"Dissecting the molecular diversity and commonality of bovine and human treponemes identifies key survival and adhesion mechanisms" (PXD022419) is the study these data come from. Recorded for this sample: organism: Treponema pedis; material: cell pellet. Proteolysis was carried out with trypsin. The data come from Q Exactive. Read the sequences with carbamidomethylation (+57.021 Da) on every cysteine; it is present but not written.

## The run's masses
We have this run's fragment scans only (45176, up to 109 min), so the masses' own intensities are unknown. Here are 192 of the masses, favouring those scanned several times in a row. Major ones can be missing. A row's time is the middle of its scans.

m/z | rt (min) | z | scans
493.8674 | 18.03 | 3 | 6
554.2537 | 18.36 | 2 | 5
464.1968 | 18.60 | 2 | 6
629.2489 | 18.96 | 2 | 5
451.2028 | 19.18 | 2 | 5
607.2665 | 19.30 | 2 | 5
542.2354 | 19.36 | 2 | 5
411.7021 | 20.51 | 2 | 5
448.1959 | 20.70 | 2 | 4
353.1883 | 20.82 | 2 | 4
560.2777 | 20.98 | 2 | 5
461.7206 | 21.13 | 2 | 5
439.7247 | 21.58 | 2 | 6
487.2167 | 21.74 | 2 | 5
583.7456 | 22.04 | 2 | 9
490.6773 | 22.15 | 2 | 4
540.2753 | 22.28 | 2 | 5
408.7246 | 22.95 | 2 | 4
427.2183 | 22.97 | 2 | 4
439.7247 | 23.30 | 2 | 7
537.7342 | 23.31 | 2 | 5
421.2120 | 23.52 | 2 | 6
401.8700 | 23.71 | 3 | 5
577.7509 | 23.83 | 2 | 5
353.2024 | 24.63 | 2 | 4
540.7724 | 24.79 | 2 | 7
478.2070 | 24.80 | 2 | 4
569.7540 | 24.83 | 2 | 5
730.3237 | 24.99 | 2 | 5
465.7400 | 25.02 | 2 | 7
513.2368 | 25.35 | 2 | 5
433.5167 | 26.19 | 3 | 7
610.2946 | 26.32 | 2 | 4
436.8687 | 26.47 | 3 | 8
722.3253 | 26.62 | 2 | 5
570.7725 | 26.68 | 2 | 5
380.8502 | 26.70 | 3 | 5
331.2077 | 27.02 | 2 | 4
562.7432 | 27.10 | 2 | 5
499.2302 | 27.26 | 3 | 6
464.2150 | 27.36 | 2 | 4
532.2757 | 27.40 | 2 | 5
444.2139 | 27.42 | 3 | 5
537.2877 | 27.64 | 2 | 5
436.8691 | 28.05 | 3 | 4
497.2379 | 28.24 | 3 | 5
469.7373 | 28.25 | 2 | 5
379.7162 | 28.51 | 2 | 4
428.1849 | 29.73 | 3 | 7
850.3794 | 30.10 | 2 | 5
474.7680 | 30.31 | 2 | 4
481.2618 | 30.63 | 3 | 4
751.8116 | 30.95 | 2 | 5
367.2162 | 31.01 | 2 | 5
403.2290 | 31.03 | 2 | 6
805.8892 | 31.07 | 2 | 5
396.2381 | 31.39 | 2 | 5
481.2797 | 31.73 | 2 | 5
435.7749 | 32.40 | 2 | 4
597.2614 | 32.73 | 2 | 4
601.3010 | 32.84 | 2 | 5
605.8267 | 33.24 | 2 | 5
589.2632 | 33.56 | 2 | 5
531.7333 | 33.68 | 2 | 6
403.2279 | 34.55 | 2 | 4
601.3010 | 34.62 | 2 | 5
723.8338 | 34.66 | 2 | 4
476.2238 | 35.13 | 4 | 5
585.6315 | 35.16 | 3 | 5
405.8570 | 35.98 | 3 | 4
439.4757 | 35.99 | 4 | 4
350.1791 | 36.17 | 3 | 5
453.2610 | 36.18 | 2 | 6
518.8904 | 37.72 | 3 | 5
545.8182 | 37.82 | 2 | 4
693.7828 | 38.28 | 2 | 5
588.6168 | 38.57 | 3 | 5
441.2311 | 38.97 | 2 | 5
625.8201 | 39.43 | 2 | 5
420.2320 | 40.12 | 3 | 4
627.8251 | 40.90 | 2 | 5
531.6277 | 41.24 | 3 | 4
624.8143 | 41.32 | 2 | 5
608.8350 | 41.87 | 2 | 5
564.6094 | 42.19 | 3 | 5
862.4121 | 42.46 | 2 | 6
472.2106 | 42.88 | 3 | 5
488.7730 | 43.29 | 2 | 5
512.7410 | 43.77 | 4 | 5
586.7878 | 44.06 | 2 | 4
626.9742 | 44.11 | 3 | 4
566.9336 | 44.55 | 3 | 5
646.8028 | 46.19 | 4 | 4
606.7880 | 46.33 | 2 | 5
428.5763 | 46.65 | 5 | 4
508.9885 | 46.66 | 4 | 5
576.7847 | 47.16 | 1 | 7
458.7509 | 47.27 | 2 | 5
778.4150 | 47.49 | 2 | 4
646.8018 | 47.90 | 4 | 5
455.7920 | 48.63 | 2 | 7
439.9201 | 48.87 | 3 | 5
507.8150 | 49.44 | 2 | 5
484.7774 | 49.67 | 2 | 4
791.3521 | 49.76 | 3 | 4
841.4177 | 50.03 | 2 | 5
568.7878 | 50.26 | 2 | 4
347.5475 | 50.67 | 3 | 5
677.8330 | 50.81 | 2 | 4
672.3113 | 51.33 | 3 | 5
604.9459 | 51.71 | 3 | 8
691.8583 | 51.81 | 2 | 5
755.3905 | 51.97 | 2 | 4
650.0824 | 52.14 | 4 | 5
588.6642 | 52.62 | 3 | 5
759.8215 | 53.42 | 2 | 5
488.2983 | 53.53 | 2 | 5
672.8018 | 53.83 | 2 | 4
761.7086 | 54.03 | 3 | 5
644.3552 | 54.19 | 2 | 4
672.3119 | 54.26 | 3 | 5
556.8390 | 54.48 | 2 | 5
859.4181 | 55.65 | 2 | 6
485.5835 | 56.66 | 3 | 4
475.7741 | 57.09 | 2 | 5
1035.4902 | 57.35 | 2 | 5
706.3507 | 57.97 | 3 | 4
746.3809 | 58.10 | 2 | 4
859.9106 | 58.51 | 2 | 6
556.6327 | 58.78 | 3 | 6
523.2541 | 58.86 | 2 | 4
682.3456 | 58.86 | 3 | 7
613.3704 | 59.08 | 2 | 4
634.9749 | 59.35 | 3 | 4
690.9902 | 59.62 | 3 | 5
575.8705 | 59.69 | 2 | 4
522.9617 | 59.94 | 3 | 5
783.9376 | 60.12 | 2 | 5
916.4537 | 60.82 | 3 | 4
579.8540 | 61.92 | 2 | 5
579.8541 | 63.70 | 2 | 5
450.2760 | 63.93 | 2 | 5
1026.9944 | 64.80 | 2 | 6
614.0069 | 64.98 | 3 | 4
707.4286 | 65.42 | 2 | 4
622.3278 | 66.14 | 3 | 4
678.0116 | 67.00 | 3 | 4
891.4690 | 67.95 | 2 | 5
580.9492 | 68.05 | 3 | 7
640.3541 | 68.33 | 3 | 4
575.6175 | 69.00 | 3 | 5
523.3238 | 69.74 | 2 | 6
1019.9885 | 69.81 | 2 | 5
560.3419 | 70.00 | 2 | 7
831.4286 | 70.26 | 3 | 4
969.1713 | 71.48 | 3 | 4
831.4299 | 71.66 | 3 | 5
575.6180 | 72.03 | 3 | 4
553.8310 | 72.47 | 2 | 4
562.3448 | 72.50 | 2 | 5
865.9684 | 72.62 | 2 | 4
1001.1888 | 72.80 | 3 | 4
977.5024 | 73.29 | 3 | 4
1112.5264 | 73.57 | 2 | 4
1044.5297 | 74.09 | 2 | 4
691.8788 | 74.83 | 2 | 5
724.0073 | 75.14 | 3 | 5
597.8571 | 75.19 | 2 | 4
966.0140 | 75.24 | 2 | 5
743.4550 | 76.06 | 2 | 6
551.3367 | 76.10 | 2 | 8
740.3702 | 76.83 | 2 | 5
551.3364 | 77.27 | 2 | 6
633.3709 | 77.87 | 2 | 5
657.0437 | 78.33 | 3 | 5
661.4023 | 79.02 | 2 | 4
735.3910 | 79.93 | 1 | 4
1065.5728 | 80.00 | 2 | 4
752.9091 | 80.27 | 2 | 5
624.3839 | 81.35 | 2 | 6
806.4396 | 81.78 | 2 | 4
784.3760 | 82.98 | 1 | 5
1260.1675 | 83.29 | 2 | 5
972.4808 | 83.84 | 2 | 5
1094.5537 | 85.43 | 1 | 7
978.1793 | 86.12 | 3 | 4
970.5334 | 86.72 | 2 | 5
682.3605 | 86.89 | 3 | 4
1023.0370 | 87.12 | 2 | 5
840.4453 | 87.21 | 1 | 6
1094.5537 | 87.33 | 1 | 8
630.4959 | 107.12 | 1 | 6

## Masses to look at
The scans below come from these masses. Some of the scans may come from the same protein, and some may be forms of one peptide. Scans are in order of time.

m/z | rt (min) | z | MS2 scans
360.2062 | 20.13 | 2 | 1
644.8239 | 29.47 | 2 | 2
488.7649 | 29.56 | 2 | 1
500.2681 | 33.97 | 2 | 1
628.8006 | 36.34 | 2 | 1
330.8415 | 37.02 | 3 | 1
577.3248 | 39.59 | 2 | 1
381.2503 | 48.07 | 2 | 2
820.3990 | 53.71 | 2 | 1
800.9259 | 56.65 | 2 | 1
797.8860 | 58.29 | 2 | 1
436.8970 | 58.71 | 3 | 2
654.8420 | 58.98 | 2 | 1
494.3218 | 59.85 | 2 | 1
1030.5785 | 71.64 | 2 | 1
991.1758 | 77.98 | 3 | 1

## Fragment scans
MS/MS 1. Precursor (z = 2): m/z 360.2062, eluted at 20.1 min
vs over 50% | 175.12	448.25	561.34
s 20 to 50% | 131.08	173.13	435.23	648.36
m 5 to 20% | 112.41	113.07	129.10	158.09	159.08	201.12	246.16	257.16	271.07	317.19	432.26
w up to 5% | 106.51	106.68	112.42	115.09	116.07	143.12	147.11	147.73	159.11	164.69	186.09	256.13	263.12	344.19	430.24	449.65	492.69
Fragment matches:
- a2, 131.08
- y1-NH3, 158.09
- b2, 159.08
- internal SL-CO, 173.13
- y1, 175.12
- internal SL, 201.12
- y2-NH3, 257.16
- y3-NH3, 344.19
- y4-H2O, 430.24
- y4, 448.25
- y5, 561.34
- y6, 648.36
Putative peptide: ASLSSVR (medium, 80%); else another sequence or form (very low, 20%)

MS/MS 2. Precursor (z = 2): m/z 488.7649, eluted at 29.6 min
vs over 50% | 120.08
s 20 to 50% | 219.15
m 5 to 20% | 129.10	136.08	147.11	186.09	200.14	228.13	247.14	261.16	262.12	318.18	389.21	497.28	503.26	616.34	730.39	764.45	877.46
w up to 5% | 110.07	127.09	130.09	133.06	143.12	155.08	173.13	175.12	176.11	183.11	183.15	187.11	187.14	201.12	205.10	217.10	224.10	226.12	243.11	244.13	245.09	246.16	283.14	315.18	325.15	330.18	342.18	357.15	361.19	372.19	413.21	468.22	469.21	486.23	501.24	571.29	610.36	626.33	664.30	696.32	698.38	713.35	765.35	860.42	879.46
Fragment matches:
- imm F, 120.08
- y1-H2O, 129.10
- y1-NH3, 130.09
- y1, 147.11
- internal NA, 186.09
- internal NI-CO, 200.14
- a2, 219.15
- internal NI, 228.13
- internal NAG, 243.11
- y2-NH3, 244.13
- b2, 247.14
- y2, 261.16
- internal FN, 262.12
- y3, 318.18
- internal NIN, 342.18
- internal NAGN, 357.15
- b3, 361.19
- y4-NH3, 372.19
- y4, 389.21
- internal NINA, 413.21
- y5-NH3, 486.23
- y5, 503.26
- b5-NH3, 571.29
- y6, 616.34
- y7-NH3, 713.35
- y7, 730.39
- y8-NH3, 860.42
- y8, 877.46
Putative peptide: VFNINAGNK (high, 99%)

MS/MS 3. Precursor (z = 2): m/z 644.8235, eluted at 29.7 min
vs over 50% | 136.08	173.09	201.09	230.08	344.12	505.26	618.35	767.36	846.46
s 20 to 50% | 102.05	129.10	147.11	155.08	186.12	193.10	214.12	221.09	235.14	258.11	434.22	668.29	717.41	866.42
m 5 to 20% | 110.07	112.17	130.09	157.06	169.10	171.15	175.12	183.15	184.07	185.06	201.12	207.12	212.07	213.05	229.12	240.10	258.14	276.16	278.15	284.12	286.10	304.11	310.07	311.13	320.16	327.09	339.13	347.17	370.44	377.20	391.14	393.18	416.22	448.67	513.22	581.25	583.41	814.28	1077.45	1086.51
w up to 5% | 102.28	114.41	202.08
Fragment matches:
- imm E, 102.05
- y1-H2O, 129.10
- y1-NH3, 130.09
- y1, 147.11
- a2, 202.08
- b2-H2O, 212.07
- b2-NH3, 213.05
- b2, 230.08
- y2, 276.16
- b3-NH3, 327.09
- b3, 344.12
- y3, 377.20
- y4-H2O, 416.22
- y4, 434.22
- y5, 505.26
- y6, 618.35
- y7, 717.41
- b7-NH3, 767.36
- y8, 846.46
Putative peptide: NDNVEVIAGTEK (high, 99%)

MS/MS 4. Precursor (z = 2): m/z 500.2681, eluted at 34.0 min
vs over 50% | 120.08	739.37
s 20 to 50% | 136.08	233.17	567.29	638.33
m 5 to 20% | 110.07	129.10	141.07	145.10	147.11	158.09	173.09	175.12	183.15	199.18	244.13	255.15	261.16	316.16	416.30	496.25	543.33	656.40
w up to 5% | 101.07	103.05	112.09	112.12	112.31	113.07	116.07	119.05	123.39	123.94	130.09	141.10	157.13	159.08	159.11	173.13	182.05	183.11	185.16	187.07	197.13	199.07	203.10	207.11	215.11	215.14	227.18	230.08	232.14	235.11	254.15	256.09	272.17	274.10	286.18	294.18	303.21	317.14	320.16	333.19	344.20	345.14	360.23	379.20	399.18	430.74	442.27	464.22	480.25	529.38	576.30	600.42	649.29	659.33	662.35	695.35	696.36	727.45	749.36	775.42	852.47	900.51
Fragment matches:
- imm R-NH3, 112.09
- imm F, 120.08
- imm Y, 136.08
- internal TA-CO, 145.10
- y1-NH3, 158.09
- internal TA, 173.09
- y1, 175.12
- internal IT-H2O, 197.13
- internal AY-CO, 207.11
- y2-NH3, 215.11
- internal IT, 215.14
- y2, 232.14
- a2, 233.17
- internal AY, 235.11
- internal TAA, 244.13
- b2, 261.16
- y3-NH3, 316.16
- y3, 333.19
- b3-H2O, 344.20
- y4, 496.25
- y5, 567.29
- y6, 638.33
- y7, 739.37
- y8, 852.47
Putative peptide: FITAAYTGR (high, 99%)
Probably co-isolated: GTDAITGLPR (2+), giving b2 159.08, y2 272.17, b3 274.10, b4 345.14, y4 442.27, y5 543.33, y7 727.45

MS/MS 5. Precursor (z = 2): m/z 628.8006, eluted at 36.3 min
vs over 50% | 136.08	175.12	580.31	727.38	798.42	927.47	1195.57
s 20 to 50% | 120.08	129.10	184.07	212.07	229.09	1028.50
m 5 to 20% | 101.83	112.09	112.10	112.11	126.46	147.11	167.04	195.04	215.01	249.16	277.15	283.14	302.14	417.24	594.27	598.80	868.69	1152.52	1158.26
Fragment matches:
- imm R-NH3, 112.09
- imm F, 120.08
- imm Y, 136.08
- y1, 175.12
- b2-NH3, 212.07
- b2, 229.09
- internal YI-CO, 249.16
- internal YI, 277.15
- internal TEA, 302.14
- y3, 417.24
- y4, 580.31
- y5, 727.38
- y6, 798.42
- y7, 927.47
- y8, 1028.50
Putative peptide: NNTEAFYIER (high, 99%)

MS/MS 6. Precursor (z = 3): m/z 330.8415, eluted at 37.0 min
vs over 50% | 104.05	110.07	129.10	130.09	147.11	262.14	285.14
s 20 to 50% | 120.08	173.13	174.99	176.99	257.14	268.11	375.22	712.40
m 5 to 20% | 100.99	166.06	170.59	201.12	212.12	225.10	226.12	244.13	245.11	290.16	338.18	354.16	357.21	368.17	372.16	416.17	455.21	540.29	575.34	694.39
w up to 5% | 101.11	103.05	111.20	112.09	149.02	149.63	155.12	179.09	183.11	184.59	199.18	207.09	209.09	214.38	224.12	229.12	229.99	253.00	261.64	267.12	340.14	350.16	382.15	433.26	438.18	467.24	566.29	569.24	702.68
Fragment matches:
- imm K, 101.11
- imm M, 104.05
- imm H, 110.07
- imm F, 120.08
- y1-H2O, 129.10
- y1-NH3, 130.09
- y1, 147.11
- internal SI-CO, 173.13
- internal SI-H2O, 183.11
- internal SI, 201.12
- internal HS-H2O, 207.09
- internal HS, 225.10
- internal LD, 229.12
- y2-H2O, 244.13
- y2-NH3, 245.11
- internal FH-CO, 257.14
- y2, 262.14
- internal FH, 285.14
- internal HSI, 338.18
- y3, 375.22
- b3, 416.17
- y5, 575.34
- y6-H2O, 694.39
- y6, 712.40
Putative peptide: MFHSILDK (high, 99%)

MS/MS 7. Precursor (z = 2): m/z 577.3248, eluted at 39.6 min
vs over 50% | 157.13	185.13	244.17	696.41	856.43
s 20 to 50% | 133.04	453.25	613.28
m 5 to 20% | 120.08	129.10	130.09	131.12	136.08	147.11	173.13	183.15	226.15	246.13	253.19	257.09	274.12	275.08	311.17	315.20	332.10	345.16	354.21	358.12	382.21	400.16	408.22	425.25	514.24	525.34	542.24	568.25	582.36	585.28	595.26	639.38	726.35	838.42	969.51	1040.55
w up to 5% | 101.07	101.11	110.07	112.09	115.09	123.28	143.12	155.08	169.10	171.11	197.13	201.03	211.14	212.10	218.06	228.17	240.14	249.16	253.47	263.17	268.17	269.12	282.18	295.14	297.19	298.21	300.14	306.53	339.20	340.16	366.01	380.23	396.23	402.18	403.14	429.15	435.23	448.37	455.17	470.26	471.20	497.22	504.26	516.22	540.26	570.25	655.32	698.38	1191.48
Fragment matches:
- imm K, 101.11
- y1-H2O, 129.10
- y1-NH3, 130.09
- imm C(cam), 133.04
- y1, 147.11
- internal GP, 155.08
- a2, 157.13
- internal AP, 169.10
- internal PL-CO, 183.15
- b2, 185.13
- internal PL, 211.14
- internal GGP, 212.10
- internal CG, 218.06
- y2-H2O, 226.15
- y2, 244.17
- internal IC-CO, 246.13
- internal GGGP, 269.12
- internal IC, 274.12
- internal CGG, 275.08
- internal PLA, 282.18
- y3-H2O, 297.19
- b3, 298.21
- y3, 315.20
- internal CGGG, 332.10
- internal GPLA, 339.20
- internal AIC, 345.16
- internal AICG, 402.18
- y5, 525.34
- y6, 582.36
- y7, 639.38
- y8, 696.41
- b8, 726.35
- y9, 856.43
- y10, 969.51
- y11, 1040.55
Putative peptide: IAICGGGPLAPK (high, 99%)

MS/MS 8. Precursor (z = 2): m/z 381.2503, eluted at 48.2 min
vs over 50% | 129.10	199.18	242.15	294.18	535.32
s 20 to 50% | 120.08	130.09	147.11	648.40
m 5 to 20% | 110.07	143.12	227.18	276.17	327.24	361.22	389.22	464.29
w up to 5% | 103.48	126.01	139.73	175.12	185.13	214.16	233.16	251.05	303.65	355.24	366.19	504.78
Fragment matches:
- imm F, 120.08
- y1-H2O, 129.10
- y1-NH3, 130.09
- y1, 147.11
- internal LA, 185.13
- a2, 199.18
- b2, 227.18
- internal LAG, 242.15
- y2-H2O, 276.17
- y2, 294.18
- y4, 464.29
- y5, 535.32
- y6, 648.40
Putative peptide: LLAGIFK (high, 98%)

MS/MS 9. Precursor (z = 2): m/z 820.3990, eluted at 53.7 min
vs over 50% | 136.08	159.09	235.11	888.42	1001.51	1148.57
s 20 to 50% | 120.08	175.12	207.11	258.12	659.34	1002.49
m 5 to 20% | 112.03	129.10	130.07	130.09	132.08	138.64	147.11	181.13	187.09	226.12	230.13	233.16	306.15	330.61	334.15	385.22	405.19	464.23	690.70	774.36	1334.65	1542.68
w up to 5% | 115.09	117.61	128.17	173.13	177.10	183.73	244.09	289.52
Fragment matches:
- imm F, 120.08
- imm Y, 136.08
- imm W, 159.09
- y1, 175.12
- a2, 207.11
- internal AW-CO, 230.13
- b2, 235.11
- internal AW, 258.12
- b3, 306.15
- internal WF, 334.15
- y3-NH3, 385.22
- internal AWF, 405.19
- y5, 659.34
- y6, 774.36
- y7, 888.42
- y8, 1001.51
- y9, 1148.57
- y10, 1334.65
Putative peptide: YAAWFINDQENIR (high, 99%)

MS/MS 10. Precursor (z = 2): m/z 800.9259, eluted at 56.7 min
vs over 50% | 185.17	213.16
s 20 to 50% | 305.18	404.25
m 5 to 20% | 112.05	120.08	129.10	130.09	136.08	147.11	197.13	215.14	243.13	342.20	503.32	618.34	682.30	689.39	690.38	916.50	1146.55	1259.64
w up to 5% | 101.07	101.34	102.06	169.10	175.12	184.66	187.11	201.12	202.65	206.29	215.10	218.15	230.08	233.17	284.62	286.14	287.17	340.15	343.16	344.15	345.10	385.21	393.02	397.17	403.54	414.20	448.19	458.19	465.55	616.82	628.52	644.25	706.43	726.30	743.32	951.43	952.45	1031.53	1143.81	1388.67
Fragment matches:
- imm E, 102.06
- y1-H2O, 129.10
- y1-NH3, 130.09
- y1, 147.11
- internal VS-H2O, 169.10
- a2, 185.17
- internal VS, 187.11
- y2-NH3, 201.12
- b2, 213.16
- internal DV, 215.10
- internal IE-CO, 215.14
- y2, 218.15
- internal DN, 230.08
- internal IE, 243.13
- internal ADV, 286.14
- y3-H2O, 287.17
- y3, 305.18
- b3, 342.20
- internal DNL, 343.16
- internal LDD, 344.15
- internal DDN, 345.10
- internal ADVV, 385.21
- y4, 404.25
- internal DNLA, 414.20
- internal LDDN, 458.19
- y5, 503.32
- y6, 618.34
- y7, 689.39
- y9, 916.50
- y10, 1031.53
- y11, 1146.55
- y12, 1259.64
- y13, 1388.67
Putative peptide: VIELDDNLADVVSAK (high, 99%)

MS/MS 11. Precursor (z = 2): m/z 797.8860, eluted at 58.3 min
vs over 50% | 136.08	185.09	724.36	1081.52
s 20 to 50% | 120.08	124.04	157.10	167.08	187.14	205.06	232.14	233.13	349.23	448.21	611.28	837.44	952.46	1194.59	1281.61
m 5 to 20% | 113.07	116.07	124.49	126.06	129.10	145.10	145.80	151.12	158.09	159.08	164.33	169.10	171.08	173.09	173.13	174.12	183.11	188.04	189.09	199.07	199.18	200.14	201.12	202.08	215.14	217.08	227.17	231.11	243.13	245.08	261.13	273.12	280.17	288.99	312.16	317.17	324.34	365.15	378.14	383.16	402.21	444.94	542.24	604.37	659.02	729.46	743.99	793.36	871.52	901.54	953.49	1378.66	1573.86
Fragment matches:
- imm Y, 136.08
- internal SP-CO, 157.10
- y1-NH3, 158.09
- internal SP-H2O, 167.08
- internal SI-CO, 173.13
- internal SI-H2O, 183.11
- internal SP, 185.09
- a2, 189.09
- b2-H2O, 199.07
- internal LL-CO, 199.18
- internal SI, 201.12
- internal IE-CO, 215.14
- b2, 217.08
- internal LL, 227.17
- y2, 232.14
- internal IE, 243.13
- internal ED, 245.08
- b4-H2O, 383.16
- y4, 448.21
- internal PSIED, 542.24
- y5, 611.28
- y6, 724.36
- y7, 837.44
- y8, 952.46
- y9, 1081.52
- y10, 1194.59
- y11, 1281.61
- y12, 1378.66
Putative peptide: ESPSIEDLLYSEGR (high, 99%)

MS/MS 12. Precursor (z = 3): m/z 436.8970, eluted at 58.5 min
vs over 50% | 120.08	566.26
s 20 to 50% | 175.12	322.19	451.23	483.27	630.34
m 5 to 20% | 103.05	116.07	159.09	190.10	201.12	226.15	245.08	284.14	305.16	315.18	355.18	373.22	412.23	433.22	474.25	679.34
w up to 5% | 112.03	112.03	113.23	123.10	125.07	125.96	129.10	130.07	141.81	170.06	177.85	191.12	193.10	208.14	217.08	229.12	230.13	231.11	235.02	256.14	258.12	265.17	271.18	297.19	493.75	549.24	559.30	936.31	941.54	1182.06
Fragment matches:
- imm F, 120.08
- imm W, 159.09
- y1, 175.12
- internal LD-CO, 201.12
- b2-H2O, 208.14
- internal DE-CO, 217.08
- b2, 226.15
- internal LD, 229.12
- internal WA-CO, 230.13
- internal DE, 245.08
- internal PW-CO, 256.14
- internal WA, 258.12
- internal PW, 284.14
- y2-NH3, 305.16
- y2, 322.19
- internal PWA, 355.18
- b3, 412.23
- y3-H2O, 433.22
- y3, 451.23
- b4, 483.27
- y4, 566.26
- b5, 630.34
- y5, 679.34
Putative peptide: KPWAFLDEFR (high, 99%)

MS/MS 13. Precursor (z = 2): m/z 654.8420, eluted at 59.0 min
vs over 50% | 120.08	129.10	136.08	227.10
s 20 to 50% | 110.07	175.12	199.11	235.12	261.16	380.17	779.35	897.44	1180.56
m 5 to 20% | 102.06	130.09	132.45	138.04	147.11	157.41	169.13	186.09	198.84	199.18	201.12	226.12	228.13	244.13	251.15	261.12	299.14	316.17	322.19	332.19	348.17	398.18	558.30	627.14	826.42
Fragment matches:
- imm E, 102.06
- imm F, 120.08
- y1, 175.12
- y2, 322.19
- y6, 826.42
- y7, 897.44
- y9, 1180.56
Putative peptide: KPWAFLDEFR (high, 99%)

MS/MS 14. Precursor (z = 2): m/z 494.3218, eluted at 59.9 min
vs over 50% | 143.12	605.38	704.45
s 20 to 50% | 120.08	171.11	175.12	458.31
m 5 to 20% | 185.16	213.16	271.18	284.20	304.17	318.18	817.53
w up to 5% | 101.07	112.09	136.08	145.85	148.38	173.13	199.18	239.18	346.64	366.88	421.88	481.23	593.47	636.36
Fragment matches:
- imm R-NH3, 112.09
- imm F, 120.08
- a2, 143.12
- b2, 171.11
- y1, 175.12
- internal IV-CO, 185.16
- internal IV, 213.16
- y2-NH3, 271.18
- b3, 284.20
- internal VFG, 304.17
- internal FGI, 318.18
- y4, 458.31
- y5, 605.38
- y6, 704.45
- y7, 817.53
Putative peptide: GIIVFGIIR (high, 99%)

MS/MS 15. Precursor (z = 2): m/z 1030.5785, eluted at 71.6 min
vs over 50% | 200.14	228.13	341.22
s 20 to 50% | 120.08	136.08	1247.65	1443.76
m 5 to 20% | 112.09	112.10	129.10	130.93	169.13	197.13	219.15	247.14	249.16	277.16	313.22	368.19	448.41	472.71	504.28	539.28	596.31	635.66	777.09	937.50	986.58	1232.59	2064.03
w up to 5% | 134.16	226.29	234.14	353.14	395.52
Fragment matches:
- imm F, 120.08
- y1-H2O, 129.10
- imm Y, 136.08
- internal PV-CO, 169.13
- internal PV, 197.13
- a2, 200.14
- b2, 228.13
- y2, 234.14
- internal LY-CO, 249.16
- internal LY, 277.16
- a3, 313.22
- b3, 341.22
- internal PVNG, 368.19
- b4, 504.28
- y5, 539.28
- y9, 937.50
- y12, 1247.65
- y14, 1443.76
Putative peptide: NILYLPVPVNGVEITGFSK (fairly high, 90%)

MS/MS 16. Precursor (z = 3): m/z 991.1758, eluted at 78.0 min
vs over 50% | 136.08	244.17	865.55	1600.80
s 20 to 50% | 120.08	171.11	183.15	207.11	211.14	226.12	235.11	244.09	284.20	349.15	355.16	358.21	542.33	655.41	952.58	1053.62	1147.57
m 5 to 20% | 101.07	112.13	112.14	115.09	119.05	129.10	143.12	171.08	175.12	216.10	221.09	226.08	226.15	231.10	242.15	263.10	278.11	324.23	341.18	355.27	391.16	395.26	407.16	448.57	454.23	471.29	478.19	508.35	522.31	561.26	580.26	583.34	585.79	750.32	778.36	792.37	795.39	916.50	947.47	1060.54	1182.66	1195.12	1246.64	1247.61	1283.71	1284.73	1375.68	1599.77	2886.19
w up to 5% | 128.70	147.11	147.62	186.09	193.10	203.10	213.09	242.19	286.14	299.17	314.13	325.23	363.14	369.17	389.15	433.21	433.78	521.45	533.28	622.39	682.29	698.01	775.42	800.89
Fragment matches:
- imm Q, 101.07
- imm F, 120.08
- y1-H2O, 129.10
- imm Y, 136.08
- internal GI-CO, 143.12
- y1, 147.11
- internal GI, 171.11
- internal PI-CO, 183.15
- internal QG, 186.09
- internal GY-CO, 193.10
- internal TE-CO, 203.10
- a2, 207.11
- internal PI, 211.14
- internal TE-H2O, 213.09
- internal NE-CO, 216.10
- internal GY, 221.09
- internal NE-H2O, 226.08
- y2-H2O, 226.15
- internal TE, 231.10
- b2, 235.11
- internal IQ, 242.15
- internal NE, 244.09
- y2, 244.17
- internal DF, 263.10
- internal YN, 278.11
- internal GID, 286.14
- internal IQG, 299.17
- internal PII, 324.23
- y3-NH3, 341.18
- b3, 349.15
- y3, 358.21
- internal YNE-H2O, 389.15
- internal NEF, 391.16
- internal PIIA, 395.26
- internal YNE, 407.16
- y4, 471.29
- b4, 478.19
- internal PIIAL, 508.35
- y5, 542.33
- y11-NH3(2+), 583.34
- internal PIIALN, 622.39
- y6, 655.41
- b6, 682.29
- b7-NH3, 778.36
- y8, 865.55
- y9, 952.58
- y10, 1053.62
- y11, 1182.66
- y12, 1283.71
Putative peptide: AYNEFGIDFIQGYGLTETSPIIALNPK (high, 99%)

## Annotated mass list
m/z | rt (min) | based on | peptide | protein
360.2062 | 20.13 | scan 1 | ASLSSVR (uncertain) | Long-chain-fatty-acid--CoA ligase (S5ZWY0), if the peptide is right
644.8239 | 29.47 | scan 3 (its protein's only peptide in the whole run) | NDNVEVIAGTEK | rplX (rests on one peptide)
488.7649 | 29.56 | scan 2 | VFNINAGNK | Long-chain-fatty-acid--CoA ligase (S5ZWY0)
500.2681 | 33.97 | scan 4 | FITAAYTGR | Uncharacterized protein (S5ZQH7)
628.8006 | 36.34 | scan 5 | NNTEAFYIER | Uncharacterized protein (S5ZQH7)
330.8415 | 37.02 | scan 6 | MFHSILDK | Long-chain-fatty-acid--CoA ligase (S5ZWY0)
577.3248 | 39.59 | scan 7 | IAICGGGPLAPK | Long-chain-fatty-acid--CoA ligase (S5ZWY0)
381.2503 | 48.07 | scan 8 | LLAGIFK | Long-chain-fatty-acid--CoA ligase (S5ZWY0)
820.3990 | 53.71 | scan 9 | YAAWFINDQENIR | Uncharacterized protein (S5ZQH7)
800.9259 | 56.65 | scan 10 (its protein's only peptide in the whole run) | VIELDDNLADVVSAK | TPR protein (S6A3P5) (rests on one peptide)
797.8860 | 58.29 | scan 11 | ESPSIEDLLYSEGR | Uncharacterized protein (S5ZQH7)
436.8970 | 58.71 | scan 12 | KPWAFLDEFR | Long-chain-fatty-acid--CoA ligase (S5ZWY0)
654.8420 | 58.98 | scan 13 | KPWAFLDEFR | Long-chain-fatty-acid--CoA ligase (S5ZWY0)
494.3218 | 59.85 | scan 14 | GIIVFGIIR | Long-chain-fatty-acid--CoA ligase (S5ZWY0)
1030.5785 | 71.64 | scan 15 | NILYLPVPVNGVEITGFSK | Uncharacterized protein (S5ZQH7)
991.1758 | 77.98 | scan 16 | AYNEFGIDFIQGYGLTETSPIIALNPK | Long-chain-fatty-acid--CoA ligase (S5ZWY0)

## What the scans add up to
- Scans 2, 6, 7, 8, 12, 13, 14 and 16: 7 peptides of Long-chain-fatty-acid--CoA ligase (TPE_2471, S5ZWY0, Treponema pedis). These scans cover residues 7-16, 284-290, 296-304, 316-332, 340-351 and 355-381 of its 575 residues. Scan 1 may belong here too.
- Scans 4, 5, 9, 11 and 15: 5 peptides of Uncharacterized protein (TPE_2443, S5ZQH7, Treponema pedis). These scans cover residues 96-108, 128-137, 330-348 and 430-452 of its 485 residues.